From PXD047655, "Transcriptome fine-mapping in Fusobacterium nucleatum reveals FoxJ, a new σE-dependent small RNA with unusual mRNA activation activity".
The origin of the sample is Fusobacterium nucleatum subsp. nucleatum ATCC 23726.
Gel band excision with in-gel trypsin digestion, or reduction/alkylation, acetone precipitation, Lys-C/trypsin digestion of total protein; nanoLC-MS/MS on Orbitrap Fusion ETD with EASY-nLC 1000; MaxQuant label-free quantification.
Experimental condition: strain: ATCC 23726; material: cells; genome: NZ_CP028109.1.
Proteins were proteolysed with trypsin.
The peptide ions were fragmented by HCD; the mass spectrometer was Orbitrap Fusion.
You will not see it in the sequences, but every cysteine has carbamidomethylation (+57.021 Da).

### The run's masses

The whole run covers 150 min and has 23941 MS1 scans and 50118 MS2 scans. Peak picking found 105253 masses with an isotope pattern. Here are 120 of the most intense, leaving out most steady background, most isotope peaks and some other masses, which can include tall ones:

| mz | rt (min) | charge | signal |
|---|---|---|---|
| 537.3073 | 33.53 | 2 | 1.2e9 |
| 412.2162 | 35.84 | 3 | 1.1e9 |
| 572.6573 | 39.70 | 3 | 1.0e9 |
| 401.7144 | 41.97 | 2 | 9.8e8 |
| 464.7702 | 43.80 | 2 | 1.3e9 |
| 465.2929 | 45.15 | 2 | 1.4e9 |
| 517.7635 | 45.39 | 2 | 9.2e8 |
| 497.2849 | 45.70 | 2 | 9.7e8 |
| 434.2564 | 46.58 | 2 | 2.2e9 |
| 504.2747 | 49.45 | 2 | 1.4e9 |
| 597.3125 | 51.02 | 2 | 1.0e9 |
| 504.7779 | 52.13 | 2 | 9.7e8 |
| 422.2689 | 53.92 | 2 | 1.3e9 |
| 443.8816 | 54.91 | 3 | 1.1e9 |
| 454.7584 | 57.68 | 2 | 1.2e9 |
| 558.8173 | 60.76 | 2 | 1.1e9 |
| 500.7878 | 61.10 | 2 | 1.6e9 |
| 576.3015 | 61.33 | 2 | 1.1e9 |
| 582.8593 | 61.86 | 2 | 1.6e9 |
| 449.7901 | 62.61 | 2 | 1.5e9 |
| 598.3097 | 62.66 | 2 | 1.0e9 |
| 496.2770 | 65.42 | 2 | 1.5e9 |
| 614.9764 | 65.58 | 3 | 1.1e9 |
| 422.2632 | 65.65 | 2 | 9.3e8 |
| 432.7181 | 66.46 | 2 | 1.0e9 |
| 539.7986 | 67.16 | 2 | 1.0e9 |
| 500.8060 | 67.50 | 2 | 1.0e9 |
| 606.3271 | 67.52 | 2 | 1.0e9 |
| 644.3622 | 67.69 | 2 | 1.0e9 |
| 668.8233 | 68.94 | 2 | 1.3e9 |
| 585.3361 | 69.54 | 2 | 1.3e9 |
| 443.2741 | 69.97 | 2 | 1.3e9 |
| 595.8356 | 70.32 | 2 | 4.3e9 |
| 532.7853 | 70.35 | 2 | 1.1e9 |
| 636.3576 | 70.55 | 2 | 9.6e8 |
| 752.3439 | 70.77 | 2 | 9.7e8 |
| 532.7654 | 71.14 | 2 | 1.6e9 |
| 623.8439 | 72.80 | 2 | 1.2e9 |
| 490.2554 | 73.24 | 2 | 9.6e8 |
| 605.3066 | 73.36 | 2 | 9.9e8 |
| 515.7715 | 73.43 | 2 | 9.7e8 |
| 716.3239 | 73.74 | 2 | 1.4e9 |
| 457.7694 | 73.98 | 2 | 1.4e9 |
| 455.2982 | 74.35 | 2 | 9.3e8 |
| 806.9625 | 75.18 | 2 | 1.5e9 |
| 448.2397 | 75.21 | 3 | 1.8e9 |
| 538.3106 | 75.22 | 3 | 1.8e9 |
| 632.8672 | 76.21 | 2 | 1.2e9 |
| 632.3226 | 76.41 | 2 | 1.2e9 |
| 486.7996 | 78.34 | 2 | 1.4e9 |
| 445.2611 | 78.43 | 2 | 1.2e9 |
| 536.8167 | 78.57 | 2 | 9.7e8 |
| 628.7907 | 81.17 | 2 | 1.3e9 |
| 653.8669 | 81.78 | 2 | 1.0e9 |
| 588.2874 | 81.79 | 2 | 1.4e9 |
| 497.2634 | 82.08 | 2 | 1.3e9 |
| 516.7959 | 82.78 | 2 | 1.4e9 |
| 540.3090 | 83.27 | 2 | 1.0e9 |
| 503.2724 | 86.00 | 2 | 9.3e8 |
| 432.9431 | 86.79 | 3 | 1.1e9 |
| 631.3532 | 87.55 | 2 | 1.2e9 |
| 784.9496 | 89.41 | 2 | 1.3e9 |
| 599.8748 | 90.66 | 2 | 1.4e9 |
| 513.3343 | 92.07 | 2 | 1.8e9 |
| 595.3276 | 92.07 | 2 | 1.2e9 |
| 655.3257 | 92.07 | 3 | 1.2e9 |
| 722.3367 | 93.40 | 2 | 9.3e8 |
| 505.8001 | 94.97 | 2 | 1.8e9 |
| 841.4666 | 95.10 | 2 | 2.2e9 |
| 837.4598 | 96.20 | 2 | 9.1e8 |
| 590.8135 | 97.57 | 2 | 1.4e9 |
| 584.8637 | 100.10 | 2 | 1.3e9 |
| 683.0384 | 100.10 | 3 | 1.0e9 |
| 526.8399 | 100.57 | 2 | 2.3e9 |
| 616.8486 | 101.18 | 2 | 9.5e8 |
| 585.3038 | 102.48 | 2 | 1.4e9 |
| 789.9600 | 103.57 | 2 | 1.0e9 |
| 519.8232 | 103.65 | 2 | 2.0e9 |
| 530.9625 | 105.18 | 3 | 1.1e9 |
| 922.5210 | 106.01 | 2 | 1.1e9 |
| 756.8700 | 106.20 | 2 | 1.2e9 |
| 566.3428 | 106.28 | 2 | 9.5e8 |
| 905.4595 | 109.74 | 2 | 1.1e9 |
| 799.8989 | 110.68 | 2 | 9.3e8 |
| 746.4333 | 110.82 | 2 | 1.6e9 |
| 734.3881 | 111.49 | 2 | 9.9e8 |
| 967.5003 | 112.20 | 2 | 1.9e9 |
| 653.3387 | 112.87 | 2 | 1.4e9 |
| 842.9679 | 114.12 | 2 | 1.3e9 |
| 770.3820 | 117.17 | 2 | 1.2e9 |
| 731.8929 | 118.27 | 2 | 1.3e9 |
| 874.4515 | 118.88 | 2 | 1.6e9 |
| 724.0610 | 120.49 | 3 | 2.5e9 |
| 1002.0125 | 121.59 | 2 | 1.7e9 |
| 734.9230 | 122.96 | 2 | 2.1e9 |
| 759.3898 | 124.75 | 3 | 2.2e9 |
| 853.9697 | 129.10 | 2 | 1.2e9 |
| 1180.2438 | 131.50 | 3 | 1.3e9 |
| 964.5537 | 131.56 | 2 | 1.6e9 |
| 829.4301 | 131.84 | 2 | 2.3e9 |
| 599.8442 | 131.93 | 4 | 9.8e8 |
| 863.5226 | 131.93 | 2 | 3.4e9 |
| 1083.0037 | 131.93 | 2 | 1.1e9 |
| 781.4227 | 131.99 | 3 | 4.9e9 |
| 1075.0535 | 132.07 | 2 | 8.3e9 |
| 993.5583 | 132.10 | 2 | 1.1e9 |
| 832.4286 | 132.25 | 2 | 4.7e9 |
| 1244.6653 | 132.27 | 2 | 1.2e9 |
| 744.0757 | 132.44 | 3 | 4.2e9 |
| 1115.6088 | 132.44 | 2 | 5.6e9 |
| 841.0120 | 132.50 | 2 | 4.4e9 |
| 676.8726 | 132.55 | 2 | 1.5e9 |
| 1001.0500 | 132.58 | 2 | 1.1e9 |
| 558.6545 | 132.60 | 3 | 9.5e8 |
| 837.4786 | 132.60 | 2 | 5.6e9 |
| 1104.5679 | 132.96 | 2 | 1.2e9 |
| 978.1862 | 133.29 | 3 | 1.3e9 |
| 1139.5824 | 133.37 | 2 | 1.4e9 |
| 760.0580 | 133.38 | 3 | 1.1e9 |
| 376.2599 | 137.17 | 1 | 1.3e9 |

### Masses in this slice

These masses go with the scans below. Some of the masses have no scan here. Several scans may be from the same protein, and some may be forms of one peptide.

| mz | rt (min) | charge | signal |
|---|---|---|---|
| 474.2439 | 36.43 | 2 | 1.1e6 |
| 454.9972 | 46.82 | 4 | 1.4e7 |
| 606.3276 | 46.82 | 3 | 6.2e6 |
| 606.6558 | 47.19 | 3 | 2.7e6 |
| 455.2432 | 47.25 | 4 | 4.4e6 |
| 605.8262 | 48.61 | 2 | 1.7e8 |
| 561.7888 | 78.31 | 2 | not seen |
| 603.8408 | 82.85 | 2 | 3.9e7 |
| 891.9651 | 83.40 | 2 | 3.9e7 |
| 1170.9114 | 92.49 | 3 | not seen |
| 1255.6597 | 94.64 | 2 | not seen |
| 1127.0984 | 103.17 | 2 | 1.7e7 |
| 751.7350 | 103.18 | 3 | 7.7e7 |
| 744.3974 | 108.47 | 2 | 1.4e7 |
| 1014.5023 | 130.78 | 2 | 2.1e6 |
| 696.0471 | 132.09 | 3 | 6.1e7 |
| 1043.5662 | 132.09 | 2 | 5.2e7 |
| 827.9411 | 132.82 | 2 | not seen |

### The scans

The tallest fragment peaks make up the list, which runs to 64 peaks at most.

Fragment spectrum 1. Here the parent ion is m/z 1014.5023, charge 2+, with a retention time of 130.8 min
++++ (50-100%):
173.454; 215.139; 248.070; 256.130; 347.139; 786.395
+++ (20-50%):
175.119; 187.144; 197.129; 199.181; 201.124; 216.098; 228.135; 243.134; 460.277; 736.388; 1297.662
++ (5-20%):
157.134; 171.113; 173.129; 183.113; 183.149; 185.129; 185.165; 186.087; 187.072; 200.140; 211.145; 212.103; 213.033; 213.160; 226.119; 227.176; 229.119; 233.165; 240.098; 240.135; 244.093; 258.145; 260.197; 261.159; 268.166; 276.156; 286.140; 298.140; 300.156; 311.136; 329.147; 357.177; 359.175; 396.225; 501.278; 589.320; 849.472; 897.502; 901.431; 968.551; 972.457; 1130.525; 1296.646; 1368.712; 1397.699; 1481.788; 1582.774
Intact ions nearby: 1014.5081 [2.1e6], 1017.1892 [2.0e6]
Putative peptide: SCVVGQTSCSIIFEALEK
Est. probability: 90%
Peaks accounted for: b2 = 248.07 | y2-H2O = 258.15 | y2 = 276.16 | b3 = 347.14 | int(CVV) = 359.18 | y4 = 460.28 | y5 = 589.32 | y6 = 736.39 | y7 = 849.47 | y11 = 1296.65 | y12 = 1397.70 | y14 = 1582.77

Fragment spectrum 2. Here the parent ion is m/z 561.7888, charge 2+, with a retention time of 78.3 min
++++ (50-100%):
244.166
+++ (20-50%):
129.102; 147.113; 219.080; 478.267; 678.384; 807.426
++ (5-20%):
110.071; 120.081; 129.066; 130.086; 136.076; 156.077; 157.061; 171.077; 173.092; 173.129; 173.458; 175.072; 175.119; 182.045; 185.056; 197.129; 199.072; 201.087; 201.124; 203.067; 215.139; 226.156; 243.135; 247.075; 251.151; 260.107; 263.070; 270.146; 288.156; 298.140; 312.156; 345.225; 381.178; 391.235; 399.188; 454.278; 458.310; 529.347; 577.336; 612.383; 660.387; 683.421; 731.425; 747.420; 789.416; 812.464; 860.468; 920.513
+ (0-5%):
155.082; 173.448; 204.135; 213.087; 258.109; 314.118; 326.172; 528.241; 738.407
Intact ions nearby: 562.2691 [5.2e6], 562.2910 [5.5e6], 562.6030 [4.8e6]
Putative peptide: N(+0.98)SLETVSFPK
Est. probability: 98%
Peaks accounted for: F immonium = 120.08 | y1-H2O = 129.10 | y1-NH3 = 130.09 | y1 = 147.11 | int(SL-CO) = 173.13 | a2 = 175.07 | b2-H2O = 185.06 | int(SL) = 201.12 | b2 = 203.07 | int(LE-CO) = 215.14 | y2-H2O = 226.16 | int(LE) = 243.14 | y2 = 244.17 | a3 = 288.16 | b3-H2O = 298.14 | y3 = 391.24 | y4 = 478.27 | y5 = 577.34 | y6 = 678.38 | y7-H2O = 789.42 | y7 = 807.43 | y8 = 920.51

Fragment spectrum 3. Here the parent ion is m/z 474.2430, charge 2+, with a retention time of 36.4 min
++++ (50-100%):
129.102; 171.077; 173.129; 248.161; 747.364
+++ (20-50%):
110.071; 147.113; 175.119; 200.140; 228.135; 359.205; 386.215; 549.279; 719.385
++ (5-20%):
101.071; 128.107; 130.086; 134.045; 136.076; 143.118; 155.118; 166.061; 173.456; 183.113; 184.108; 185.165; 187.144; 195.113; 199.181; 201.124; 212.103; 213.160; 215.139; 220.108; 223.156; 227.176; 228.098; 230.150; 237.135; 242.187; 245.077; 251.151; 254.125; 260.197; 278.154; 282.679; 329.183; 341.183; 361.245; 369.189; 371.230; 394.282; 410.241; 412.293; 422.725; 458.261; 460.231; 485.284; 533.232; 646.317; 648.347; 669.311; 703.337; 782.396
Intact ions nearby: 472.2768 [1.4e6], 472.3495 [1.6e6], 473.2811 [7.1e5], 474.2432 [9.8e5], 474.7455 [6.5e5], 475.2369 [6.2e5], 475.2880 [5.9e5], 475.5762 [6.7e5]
Putative peptide: TVTINRED
Est. probability: 99%
Peaks accounted for: y1 = 134.05 | a2 = 173.13 | b2-H2O = 183.11 | b2 = 201.12 | y2-H2O = 245.08 | int(TIN) = 329.18 | int(TINR) = 485.28 | y4 = 533.23 | y5 = 646.32 | y6 = 747.36

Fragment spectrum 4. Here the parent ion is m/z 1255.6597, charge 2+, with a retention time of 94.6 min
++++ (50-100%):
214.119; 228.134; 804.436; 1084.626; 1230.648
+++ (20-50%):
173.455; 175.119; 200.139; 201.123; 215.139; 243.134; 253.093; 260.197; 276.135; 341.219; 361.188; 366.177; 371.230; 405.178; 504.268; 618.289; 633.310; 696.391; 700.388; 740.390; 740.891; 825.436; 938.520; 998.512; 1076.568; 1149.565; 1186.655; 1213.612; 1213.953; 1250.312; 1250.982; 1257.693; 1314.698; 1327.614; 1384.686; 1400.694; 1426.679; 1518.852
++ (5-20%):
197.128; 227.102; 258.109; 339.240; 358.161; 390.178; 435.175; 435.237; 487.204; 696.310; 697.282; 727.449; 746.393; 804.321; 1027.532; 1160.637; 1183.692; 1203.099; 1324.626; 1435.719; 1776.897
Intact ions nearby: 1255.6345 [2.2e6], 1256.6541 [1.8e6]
Putative peptide: VNFQELTCPTHVPLKIEDEIK
Est. probability: 45%
Lower-ranked matches: VNFQELTCPTHVPIKIEDEIK (45%)
Leucine and isoleucine cannot be told apart here.
Fragments explained for the first candidate: b2 = 214.12 | y2 = 260.20 | int(PLK) = 339.24 | int(IED) = 358.16 | b3 = 361.19 | y3-H2O = 371.23 | int(NFQ) = 390.18 | int(FQE) = 405.18 | int(PTHV) = 435.24 | int(IEDE) = 487.20 | y4 = 504.27 | b5 = 618.29 | y5 = 633.31 | int(PLKIED) = 696.39 | y6 = 746.39 | y9 = 1084.63 | y10 = 1183.69 | b11 = 1327.61 | b12 = 1426.68 | y13 = 1518.85

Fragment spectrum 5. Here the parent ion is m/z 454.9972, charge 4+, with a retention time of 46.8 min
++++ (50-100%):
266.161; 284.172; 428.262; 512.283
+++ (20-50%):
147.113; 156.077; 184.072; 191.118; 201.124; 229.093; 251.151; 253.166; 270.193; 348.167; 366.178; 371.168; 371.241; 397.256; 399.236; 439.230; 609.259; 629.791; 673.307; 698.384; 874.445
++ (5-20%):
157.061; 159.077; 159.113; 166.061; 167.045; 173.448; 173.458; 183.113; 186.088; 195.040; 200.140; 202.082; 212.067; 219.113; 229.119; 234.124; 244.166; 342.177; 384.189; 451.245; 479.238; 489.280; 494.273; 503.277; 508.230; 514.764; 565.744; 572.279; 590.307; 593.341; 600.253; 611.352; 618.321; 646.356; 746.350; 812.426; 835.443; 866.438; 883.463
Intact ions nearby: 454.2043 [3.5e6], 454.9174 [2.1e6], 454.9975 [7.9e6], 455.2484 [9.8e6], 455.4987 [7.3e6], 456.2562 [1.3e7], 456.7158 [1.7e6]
Putative peptide: NNIHKVEVANSVDLHK
Est. probability: 99%
Peaks accounted for: y1 = 147.11 | b2-NH3 = 212.07 | b2 = 229.09 | y2-H2O = 266.16 | y2 = 284.17 | b3 = 342.18 | int(DLH) = 366.18 | y3 = 397.26 | a4 = 451.25 | b4 = 479.24 | y4-H2O = 494.27 | b9^2 = 503.28 | y4 = 512.28 | b5-NH3 = 590.31 | y5-H2O = 593.34 | y5 = 611.35 | y6 = 698.38 | y7 = 812.43 | b7 = 835.44 | y8-NH3 = 866.44 | y8 = 883.46

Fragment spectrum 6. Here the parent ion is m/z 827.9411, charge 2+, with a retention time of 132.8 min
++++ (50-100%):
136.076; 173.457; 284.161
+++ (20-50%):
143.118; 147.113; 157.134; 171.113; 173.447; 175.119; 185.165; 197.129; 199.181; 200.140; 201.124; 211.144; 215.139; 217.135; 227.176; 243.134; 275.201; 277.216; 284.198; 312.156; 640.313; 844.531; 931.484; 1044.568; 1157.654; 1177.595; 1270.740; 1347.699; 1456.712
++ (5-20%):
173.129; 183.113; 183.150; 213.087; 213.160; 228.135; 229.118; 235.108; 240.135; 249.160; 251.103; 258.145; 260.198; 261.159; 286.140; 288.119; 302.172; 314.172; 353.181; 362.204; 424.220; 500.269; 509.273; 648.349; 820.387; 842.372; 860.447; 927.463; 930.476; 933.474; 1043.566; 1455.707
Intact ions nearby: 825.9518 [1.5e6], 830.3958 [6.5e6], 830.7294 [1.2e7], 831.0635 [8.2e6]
Putative peptide: TSILEAISTVMFNTK
Est. probability: 85%
Lower-ranked matches: TISLEAISTVMFNTK (5%)
Two adjacent residues could be the other way round.
Fragments explained for the first candidate: y1 = 147.11 | b3-H2O = 284.16 | b3 = 302.17 | y3 = 362.20 | y4 = 509.27 | y5 = 640.31 | y8 = 927.46

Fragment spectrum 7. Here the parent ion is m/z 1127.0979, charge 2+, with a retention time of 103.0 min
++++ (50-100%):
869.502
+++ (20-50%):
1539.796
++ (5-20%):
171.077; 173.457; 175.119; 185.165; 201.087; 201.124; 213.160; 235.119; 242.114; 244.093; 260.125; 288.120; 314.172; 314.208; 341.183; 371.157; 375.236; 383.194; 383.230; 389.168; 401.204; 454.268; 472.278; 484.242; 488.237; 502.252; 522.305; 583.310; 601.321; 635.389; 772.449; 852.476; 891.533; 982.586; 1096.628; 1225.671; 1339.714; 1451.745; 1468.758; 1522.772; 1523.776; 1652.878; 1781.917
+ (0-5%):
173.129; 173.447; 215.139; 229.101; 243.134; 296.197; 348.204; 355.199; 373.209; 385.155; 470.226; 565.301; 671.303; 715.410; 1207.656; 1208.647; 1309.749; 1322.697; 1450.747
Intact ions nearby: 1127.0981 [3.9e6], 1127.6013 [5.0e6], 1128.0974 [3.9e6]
Putative peptide: IVTSAEIAENENIPHLFSIR
Est. probability: 99%
Peaks accounted for: int(VT-CO) = 173.13 | y1 = 175.12 | a2 = 185.17 | int(AE) = 201.09 | int(VT) = 201.12 | b2 = 213.16 | int(EI-CO) = 215.14 | int(PH) = 235.12 | int(TSA-H2O) = 242.11 | int(EI) = 243.13 | int(EN) = 244.09 | int(TSA) = 260.13 | int(SAE) = 288.12 | b3-H2O = 296.20 | int(AEI) = 314.17 | b3 = 314.21 | int(IPH) = 348.20 | y3 = 375.24 | b4-H2O = 383.23 | int(TSAE) = 389.17 | int(SAEI) = 401.20 | b5-H2O = 454.27 | b5 = 472.28 | y4 = 522.31 | b6-H2O = 583.31 | b6 = 601.32 | y5 = 635.39 | y6 = 772.45 | y7-NH3 = 852.48 | y7 = 869.50 | y8 = 982.59 | y9 = 1096.63 | y10-H2O = 1207.66 | y10-NH3 = 1208.65 | y10 = 1225.67 | y11-NH3 = 1322.70 | y11 = 1339.71 | y12-H2O = 1450.75 | y12-H2O 13C = 1451.75 | y12 = 1468.76 | y13-NH3 = 1522.77 | y13-NH3 13C = 1523.78 | y13 = 1539.80 | y14 = 1652.88 | y15 = 1781.92

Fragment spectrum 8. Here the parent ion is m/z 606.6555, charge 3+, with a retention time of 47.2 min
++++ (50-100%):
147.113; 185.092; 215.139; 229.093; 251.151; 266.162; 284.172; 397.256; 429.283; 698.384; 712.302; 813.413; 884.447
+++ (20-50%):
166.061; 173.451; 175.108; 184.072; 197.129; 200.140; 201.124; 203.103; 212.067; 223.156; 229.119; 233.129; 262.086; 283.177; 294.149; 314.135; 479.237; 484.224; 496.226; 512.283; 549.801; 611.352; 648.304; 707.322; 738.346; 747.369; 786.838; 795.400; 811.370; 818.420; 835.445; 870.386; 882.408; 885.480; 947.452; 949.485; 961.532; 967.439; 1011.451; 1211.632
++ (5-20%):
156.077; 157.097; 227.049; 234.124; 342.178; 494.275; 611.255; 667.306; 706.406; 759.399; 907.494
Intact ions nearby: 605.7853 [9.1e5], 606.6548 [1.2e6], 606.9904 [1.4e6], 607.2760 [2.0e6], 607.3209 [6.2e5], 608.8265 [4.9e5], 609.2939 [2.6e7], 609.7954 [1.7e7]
Compared with scan 5, the neutral mass is about 0.98 Da heavier. Shared peaks include scan 5's b4, b7, y1, y2, y3, y4, y5 and y6. Shifted by that mass: scan 5's y7 to 813.41, y8 to 884.45.
Putative peptide: NNIHKVEVAN(+0.98)SVDLHK
Est. probability: 99%
Peaks accounted for: y1 = 147.11 | b2-NH3 = 212.07 | b2 = 229.09 | y2-H2O = 266.16 | y2 = 284.17 | b3 = 342.18 | y3 = 397.26 | b4 = 479.24 | y4-H2O = 494.28 | y4 = 512.28 | y5 = 611.35 | y6 = 698.38 | b6 = 706.41 | y7-H2O = 795.40 | y7 = 813.41 | b7-NH3 = 818.42 | b7 = 835.45 | y8 = 884.45 | y11 = 1211.63

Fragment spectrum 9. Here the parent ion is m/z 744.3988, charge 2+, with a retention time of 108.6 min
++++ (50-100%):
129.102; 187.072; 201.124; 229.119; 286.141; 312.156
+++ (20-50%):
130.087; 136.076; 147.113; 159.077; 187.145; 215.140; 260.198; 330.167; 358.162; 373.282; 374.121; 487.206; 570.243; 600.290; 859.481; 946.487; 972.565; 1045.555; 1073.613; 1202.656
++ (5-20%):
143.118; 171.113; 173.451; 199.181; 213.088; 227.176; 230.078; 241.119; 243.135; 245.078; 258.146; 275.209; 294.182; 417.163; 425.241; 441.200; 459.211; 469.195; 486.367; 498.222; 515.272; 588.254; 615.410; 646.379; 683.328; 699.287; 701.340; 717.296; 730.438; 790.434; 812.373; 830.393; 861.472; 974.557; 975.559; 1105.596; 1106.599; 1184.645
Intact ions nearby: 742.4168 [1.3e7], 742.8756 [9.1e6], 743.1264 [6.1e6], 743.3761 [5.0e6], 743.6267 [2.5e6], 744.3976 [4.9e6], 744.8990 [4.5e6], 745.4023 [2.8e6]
Putative peptide: DAVETIEDEIIIK
Est. probability: 99%
Peaks accounted for: y1-H2O = 129.10 | y1-NH3 = 130.09 | y1 = 147.11 | a2 = 159.08 | b2 = 187.07 | a3 = 258.15 | y2 = 260.20 | b3 = 286.14 | int(VET-H2O) = 312.16 | int(VET) = 330.17 | int(IED) = 358.16 | y3 = 373.28 | int(EDE) = 374.12 | int(TIED) = 459.21 | y4 = 486.37 | int(IEDE) = 487.21 | b5-H2O = 498.22 | y5 = 615.41 | y6 = 730.44 | y7 = 859.48 | y8 = 972.57 | y9 = 1073.61 | y10-H2O = 1184.65 | y10 = 1202.66

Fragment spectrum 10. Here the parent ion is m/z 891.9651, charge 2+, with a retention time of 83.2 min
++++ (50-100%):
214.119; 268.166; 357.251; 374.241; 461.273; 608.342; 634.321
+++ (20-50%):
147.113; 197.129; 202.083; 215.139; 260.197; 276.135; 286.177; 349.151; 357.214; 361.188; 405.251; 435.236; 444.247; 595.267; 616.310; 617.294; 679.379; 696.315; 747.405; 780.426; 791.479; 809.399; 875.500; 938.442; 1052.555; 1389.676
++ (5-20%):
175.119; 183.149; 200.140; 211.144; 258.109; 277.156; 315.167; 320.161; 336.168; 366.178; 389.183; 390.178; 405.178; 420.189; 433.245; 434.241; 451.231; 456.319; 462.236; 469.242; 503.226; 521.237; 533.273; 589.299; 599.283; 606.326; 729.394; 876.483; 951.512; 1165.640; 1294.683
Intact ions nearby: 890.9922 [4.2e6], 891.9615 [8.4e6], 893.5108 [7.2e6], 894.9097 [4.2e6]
Putative peptide: VNFQELTCPTHVPLK
Est. probability: 50%
Lower-ranked matches: VNFQELTCPTHVPIK (50%)
Leucine and isoleucine cannot be told apart here.
Fragments explained for the first candidate: y1 = 147.11 | b2 = 214.12 | y2 = 260.20 | int(PTH) = 336.17 | y3 = 357.25 | b3 = 361.19 | int(NFQ) = 390.18 | int(FQE) = 405.18 | int(PTHV) = 435.24 | y4 = 456.32 | y7 = 791.48 | y8 = 951.51 | y9 = 1052.56 | y10 = 1165.64 | y11 = 1294.68

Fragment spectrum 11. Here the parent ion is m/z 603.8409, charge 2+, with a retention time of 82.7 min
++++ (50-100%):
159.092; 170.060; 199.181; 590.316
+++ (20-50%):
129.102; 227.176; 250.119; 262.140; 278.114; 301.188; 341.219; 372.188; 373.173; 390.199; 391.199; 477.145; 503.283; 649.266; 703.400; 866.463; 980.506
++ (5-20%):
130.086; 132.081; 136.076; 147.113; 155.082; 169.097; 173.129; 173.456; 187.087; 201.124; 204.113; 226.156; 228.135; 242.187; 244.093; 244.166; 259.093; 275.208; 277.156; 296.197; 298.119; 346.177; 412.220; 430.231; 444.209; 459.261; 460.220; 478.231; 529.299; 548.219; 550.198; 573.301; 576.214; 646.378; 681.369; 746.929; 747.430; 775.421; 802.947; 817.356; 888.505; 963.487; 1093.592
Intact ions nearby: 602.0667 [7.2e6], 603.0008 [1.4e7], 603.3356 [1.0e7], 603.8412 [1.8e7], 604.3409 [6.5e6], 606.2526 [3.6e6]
Putative peptide: ILNYLSLQDK
Est. probability: 99%
Peaks accounted for: y1-H2O = 129.10 | y1-NH3 = 130.09 | Y immonium = 136.08 | y1 = 147.11 | int(LS-CO) = 173.13 | a2 = 199.18 | int(LS) = 201.12 | b2 = 227.18 | int(LN) = 228.14 | int(QD) = 244.09 | int(NY-CO) = 250.12 | y2 = 262.14 | int(YL) = 277.16 | int(NY) = 278.11 | b3 = 341.22 | y3-H2O = 372.19 | y3-NH3 = 373.17 | y3 = 390.20 | int(LNY) = 391.20 | int(SLQD) = 444.21 | int(NYLS) = 478.23 | y4 = 503.28 | y5 = 590.32 | y6 = 703.40 | y7 = 866.46 | y8-NH3 = 963.49 | y8 = 980.51 | y9 = 1093.59

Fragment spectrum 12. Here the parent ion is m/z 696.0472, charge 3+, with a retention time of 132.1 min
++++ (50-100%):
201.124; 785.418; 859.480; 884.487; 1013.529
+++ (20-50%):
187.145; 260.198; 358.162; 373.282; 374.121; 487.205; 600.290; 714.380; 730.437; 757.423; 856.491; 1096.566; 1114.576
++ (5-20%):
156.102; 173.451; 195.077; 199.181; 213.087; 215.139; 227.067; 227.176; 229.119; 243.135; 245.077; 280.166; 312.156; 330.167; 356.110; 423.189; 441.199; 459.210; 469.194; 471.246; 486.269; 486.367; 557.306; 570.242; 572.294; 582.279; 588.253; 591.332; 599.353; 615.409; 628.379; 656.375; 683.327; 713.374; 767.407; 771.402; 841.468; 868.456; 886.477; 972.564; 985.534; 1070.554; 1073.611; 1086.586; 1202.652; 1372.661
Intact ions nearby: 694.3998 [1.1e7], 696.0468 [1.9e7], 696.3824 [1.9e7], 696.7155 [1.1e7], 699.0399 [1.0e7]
Against scan 9, the neutral mass is about 598.34 Da heavier. Shared peaks include that scan's y3, y4, y5, y6, y7, y8, y9 and y10. Moved by the same mass: scan 9's b2 to 785.42 (b7 here), b3 to 884.49 (b8 here).
Putative peptide: DITLRDAVETIEDEIIIK
Est. probability: 99%
Peaks accounted for: y3^2 = 187.15 | int(II-CO) = 199.18 | a2 = 201.12 | int(IT) = 215.14 | int(ED-H2O) = 227.07 | int(II) = 227.18 | b2 = 229.12 | int(IE) = 243.14 | int(ED) = 245.08 | y2 = 260.20 | b3-H2O = 312.16 | b3 = 330.17 | int(EDE-H2O) = 356.11 | int(IED) = 358.16 | y3 = 373.28 | int(EDE) = 374.12 | int(TIED) = 459.21 | int(DEII) = 471.25 | int(TLRD) = 486.27 | y4 = 486.37 | int(IEDE) = 487.21 | b5 = 599.35 | y5 = 615.41 | b6 = 714.38 | y6 = 730.44 | a7 = 757.42 | b7-H2O = 767.41 | b7 = 785.42 | y7-H2O = 841.47 | a8 = 856.49 | y7 = 859.48 | b8 = 884.49 | y8 = 972.56 | a9 = 985.53 | b9 = 1013.53 | y9 = 1073.61 | a10 = 1086.59 | b10-H2O = 1096.57 | b10 = 1114.58 | y10 = 1202.65

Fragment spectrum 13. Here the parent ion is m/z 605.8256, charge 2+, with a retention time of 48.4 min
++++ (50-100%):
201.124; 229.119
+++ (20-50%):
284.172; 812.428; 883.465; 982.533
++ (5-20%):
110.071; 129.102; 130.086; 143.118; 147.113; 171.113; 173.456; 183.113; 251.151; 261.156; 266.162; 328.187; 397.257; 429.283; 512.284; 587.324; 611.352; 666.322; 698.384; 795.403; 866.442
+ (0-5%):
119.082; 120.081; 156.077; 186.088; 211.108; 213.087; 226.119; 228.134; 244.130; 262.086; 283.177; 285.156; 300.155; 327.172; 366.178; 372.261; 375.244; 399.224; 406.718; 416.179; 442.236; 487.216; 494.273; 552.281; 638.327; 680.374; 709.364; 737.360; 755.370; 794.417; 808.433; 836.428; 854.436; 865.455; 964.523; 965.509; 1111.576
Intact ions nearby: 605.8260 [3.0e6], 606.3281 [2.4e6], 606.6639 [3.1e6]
Compared with scan 5, the neutral mass is about 606.32 Da lighter. Recurring here: that scan's y1, y2, y3, y4, y5, y6, y7 and y8. Shifted by that mass: scan 5's b7 to 229.12 (b2 here).
Putative peptide: VEVANSVDLHK
Est. probability: 99%
Peaks accounted for: H immonium = 110.07 | y1-H2O = 129.10 | y1-NH3 = 130.09 | int(VA-CO) = 143.12 | y1 = 147.11 | int(VA) = 171.11 | int(AN) = 186.09 | a2 = 201.12 | b2-H2O = 211.11 | b2 = 229.12 | int(LH) = 251.15 | y2-H2O = 266.16 | y2 = 284.17 | int(VAN) = 285.16 | int(EVA) = 300.16 | b3 = 328.19 | int(DLH) = 366.18 | y3 = 397.26 | b4 = 399.22 | y7^2 = 406.72 | int(NSVD) = 416.18 | y8^2 = 442.24 | y4-H2O = 494.27 | y4 = 512.28 | y5 = 611.35 | y6-H2O = 680.37 | y6 = 698.38 | y7-H2O = 794.42 | y7-NH3 = 795.40 | y7 = 812.43 | y8-H2O = 865.46 | y8-NH3 = 866.44 | y8 = 883.47 | y9-H2O = 964.52 | y9-NH3 = 965.51 | y9 = 982.53 | y10 = 1111.58

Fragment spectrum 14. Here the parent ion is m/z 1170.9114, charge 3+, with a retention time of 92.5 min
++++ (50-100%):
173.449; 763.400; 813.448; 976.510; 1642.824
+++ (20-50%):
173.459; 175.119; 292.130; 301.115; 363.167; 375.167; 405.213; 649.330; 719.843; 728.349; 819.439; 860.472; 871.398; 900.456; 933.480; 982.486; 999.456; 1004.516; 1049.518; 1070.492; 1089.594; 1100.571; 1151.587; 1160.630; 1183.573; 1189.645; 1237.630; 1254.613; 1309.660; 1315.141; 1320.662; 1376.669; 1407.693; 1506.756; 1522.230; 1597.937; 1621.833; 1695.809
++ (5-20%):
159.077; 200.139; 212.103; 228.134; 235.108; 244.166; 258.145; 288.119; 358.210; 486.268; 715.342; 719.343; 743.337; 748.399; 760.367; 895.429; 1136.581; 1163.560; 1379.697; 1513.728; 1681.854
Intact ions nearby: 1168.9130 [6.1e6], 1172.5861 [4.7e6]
Putative peptide: none found
A peptide near this m/z would explain some peaks: LSFEEHQQALANSFVISNDAAHSIHPNYLEK, 3+, precursor 1170.58. Ions: b6 = 743.34 | y6 = 763.40 | b7 = 871.40 | y7 = 900.46 | b8 = 999.46 | b9 = 1070.49 | y9 = 1100.57 | b10 = 1183.57 | y10 = 1237.63 | b11 = 1254.61 | y12 = 1379.70 | y15 = 1695.81

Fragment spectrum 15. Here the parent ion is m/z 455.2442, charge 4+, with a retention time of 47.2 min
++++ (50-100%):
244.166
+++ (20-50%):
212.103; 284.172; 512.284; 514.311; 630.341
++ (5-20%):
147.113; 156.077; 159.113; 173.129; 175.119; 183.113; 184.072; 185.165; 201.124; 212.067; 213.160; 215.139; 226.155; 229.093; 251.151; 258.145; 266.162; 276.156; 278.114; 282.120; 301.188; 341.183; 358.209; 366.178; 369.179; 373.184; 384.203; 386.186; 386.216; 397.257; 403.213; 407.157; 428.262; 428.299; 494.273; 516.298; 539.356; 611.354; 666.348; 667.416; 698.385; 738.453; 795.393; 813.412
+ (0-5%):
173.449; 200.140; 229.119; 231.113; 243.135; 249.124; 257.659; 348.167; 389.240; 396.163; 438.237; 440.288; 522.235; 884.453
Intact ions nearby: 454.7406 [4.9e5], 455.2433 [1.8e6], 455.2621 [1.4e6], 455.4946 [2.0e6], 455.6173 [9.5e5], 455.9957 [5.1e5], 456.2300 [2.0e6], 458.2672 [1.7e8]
The same neutral mass as scan 8, at another charge and at about the same time. The peaks in common include scan 8's y1, y2, y3, y4, y5, y6, y7 and y8.
Putative peptide: NNIHKVEVAN(+0.98)SVDLHK
Est. probability: 95%
Peaks accounted for: y1 = 147.11 | b2-NH3 = 212.07 | b2 = 229.09 | y2-H2O = 266.16 | y2 = 284.17 | y6-NH3^2 = 341.18 | int(DLH) = 366.18 | y3 = 397.26 | y4-H2O = 494.27 | y4 = 512.28 | y5 = 611.35 | y6 = 698.39 | y7 = 813.41 | y8 = 884.45

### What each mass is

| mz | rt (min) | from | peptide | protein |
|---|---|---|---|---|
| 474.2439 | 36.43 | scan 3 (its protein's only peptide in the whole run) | TVTINRED | Uncharacterized protein (D5RDX1) (rests on one peptide) |
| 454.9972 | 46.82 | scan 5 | NNIHKVEVANSVDLHK | Leucine-rich repeat domain-containing protein (D5RC18) |
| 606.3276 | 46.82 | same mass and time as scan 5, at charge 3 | NNIHKVEVANSVDLHK | Leucine-rich repeat domain-containing protein (D5RC18) |
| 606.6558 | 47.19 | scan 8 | NNIHKVEVAN(+0.98)SVDLHK | Leucine-rich repeat domain-containing protein (D5RC18) |
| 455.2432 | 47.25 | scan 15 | NNIHKVEVAN(+0.98)SVDLHK | Leucine-rich repeat domain-containing protein (D5RC18) |
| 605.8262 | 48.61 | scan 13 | VEVANSVDLHK | Leucine-rich repeat domain-containing protein (D5RC18) |
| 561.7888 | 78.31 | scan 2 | N(+0.98)SLETVSFPK | Leucine-rich repeat domain-containing protein (D5RC18) |
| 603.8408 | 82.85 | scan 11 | ILNYLSLQDK | Transcriptional regulator, Rrf2 family (D5RCK7) |
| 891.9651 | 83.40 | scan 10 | VNFQELTCPTHVPLK (I or L uncertain) | Transcriptional regulator, Rrf2 family (D5RCK7) |
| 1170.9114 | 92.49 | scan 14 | unlabelled | - |
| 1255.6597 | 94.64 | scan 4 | VNFQELTCPTHVPLKIEDEIK (I or L uncertain) | Transcriptional regulator, Rrf2 family (D5RCK7) |
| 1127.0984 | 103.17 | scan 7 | IVTSAEIAENENIPHLFSIR | Transcriptional regulator, Rrf2 family (D5RCK7) |
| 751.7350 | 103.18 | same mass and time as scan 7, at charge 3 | IVTSAEIAENENIPHLFSIR | Transcriptional regulator, Rrf2 family (D5RCK7) |
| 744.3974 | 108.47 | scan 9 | DAVETIEDEIIIK | Transcriptional regulator, Rrf2 family (D5RCK7) |
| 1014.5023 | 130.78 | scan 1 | SCVVGQTSCSIIFEALEK | Transcriptional regulator, Rrf2 family (D5RCK7) |
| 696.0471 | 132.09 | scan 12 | DITLRDAVETIEDEIIIK | Transcriptional regulator, Rrf2 family (D5RCK7) |
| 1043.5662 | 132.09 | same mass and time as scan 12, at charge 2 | DITLRDAVETIEDEIIIK | Transcriptional regulator, Rrf2 family (D5RCK7) |
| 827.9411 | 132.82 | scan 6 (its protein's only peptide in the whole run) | TSILEAISTVMFNTK | RecF/RecN/SMC N-terminal domain protein (D5RFU7) (rests on one peptide) |

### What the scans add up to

- Scans 1, 4, 7, 9, 10, 11 and 12: 7 peptides of Transcriptional regulator, Rrf2 family (HMPREF0397_0942, D5RCK7). These scans cover residues 13-22, 25-44, 73-90, 93-110 and 122-142 of its 142 residues.
- Scans 2, 5, 8, 13 and 15: 3 peptides of Leucine-rich repeat domain-containing protein (HMPREF0397_0753, D5RC18). These scans cover residues 148-157 and 170-185 of its 197 residues.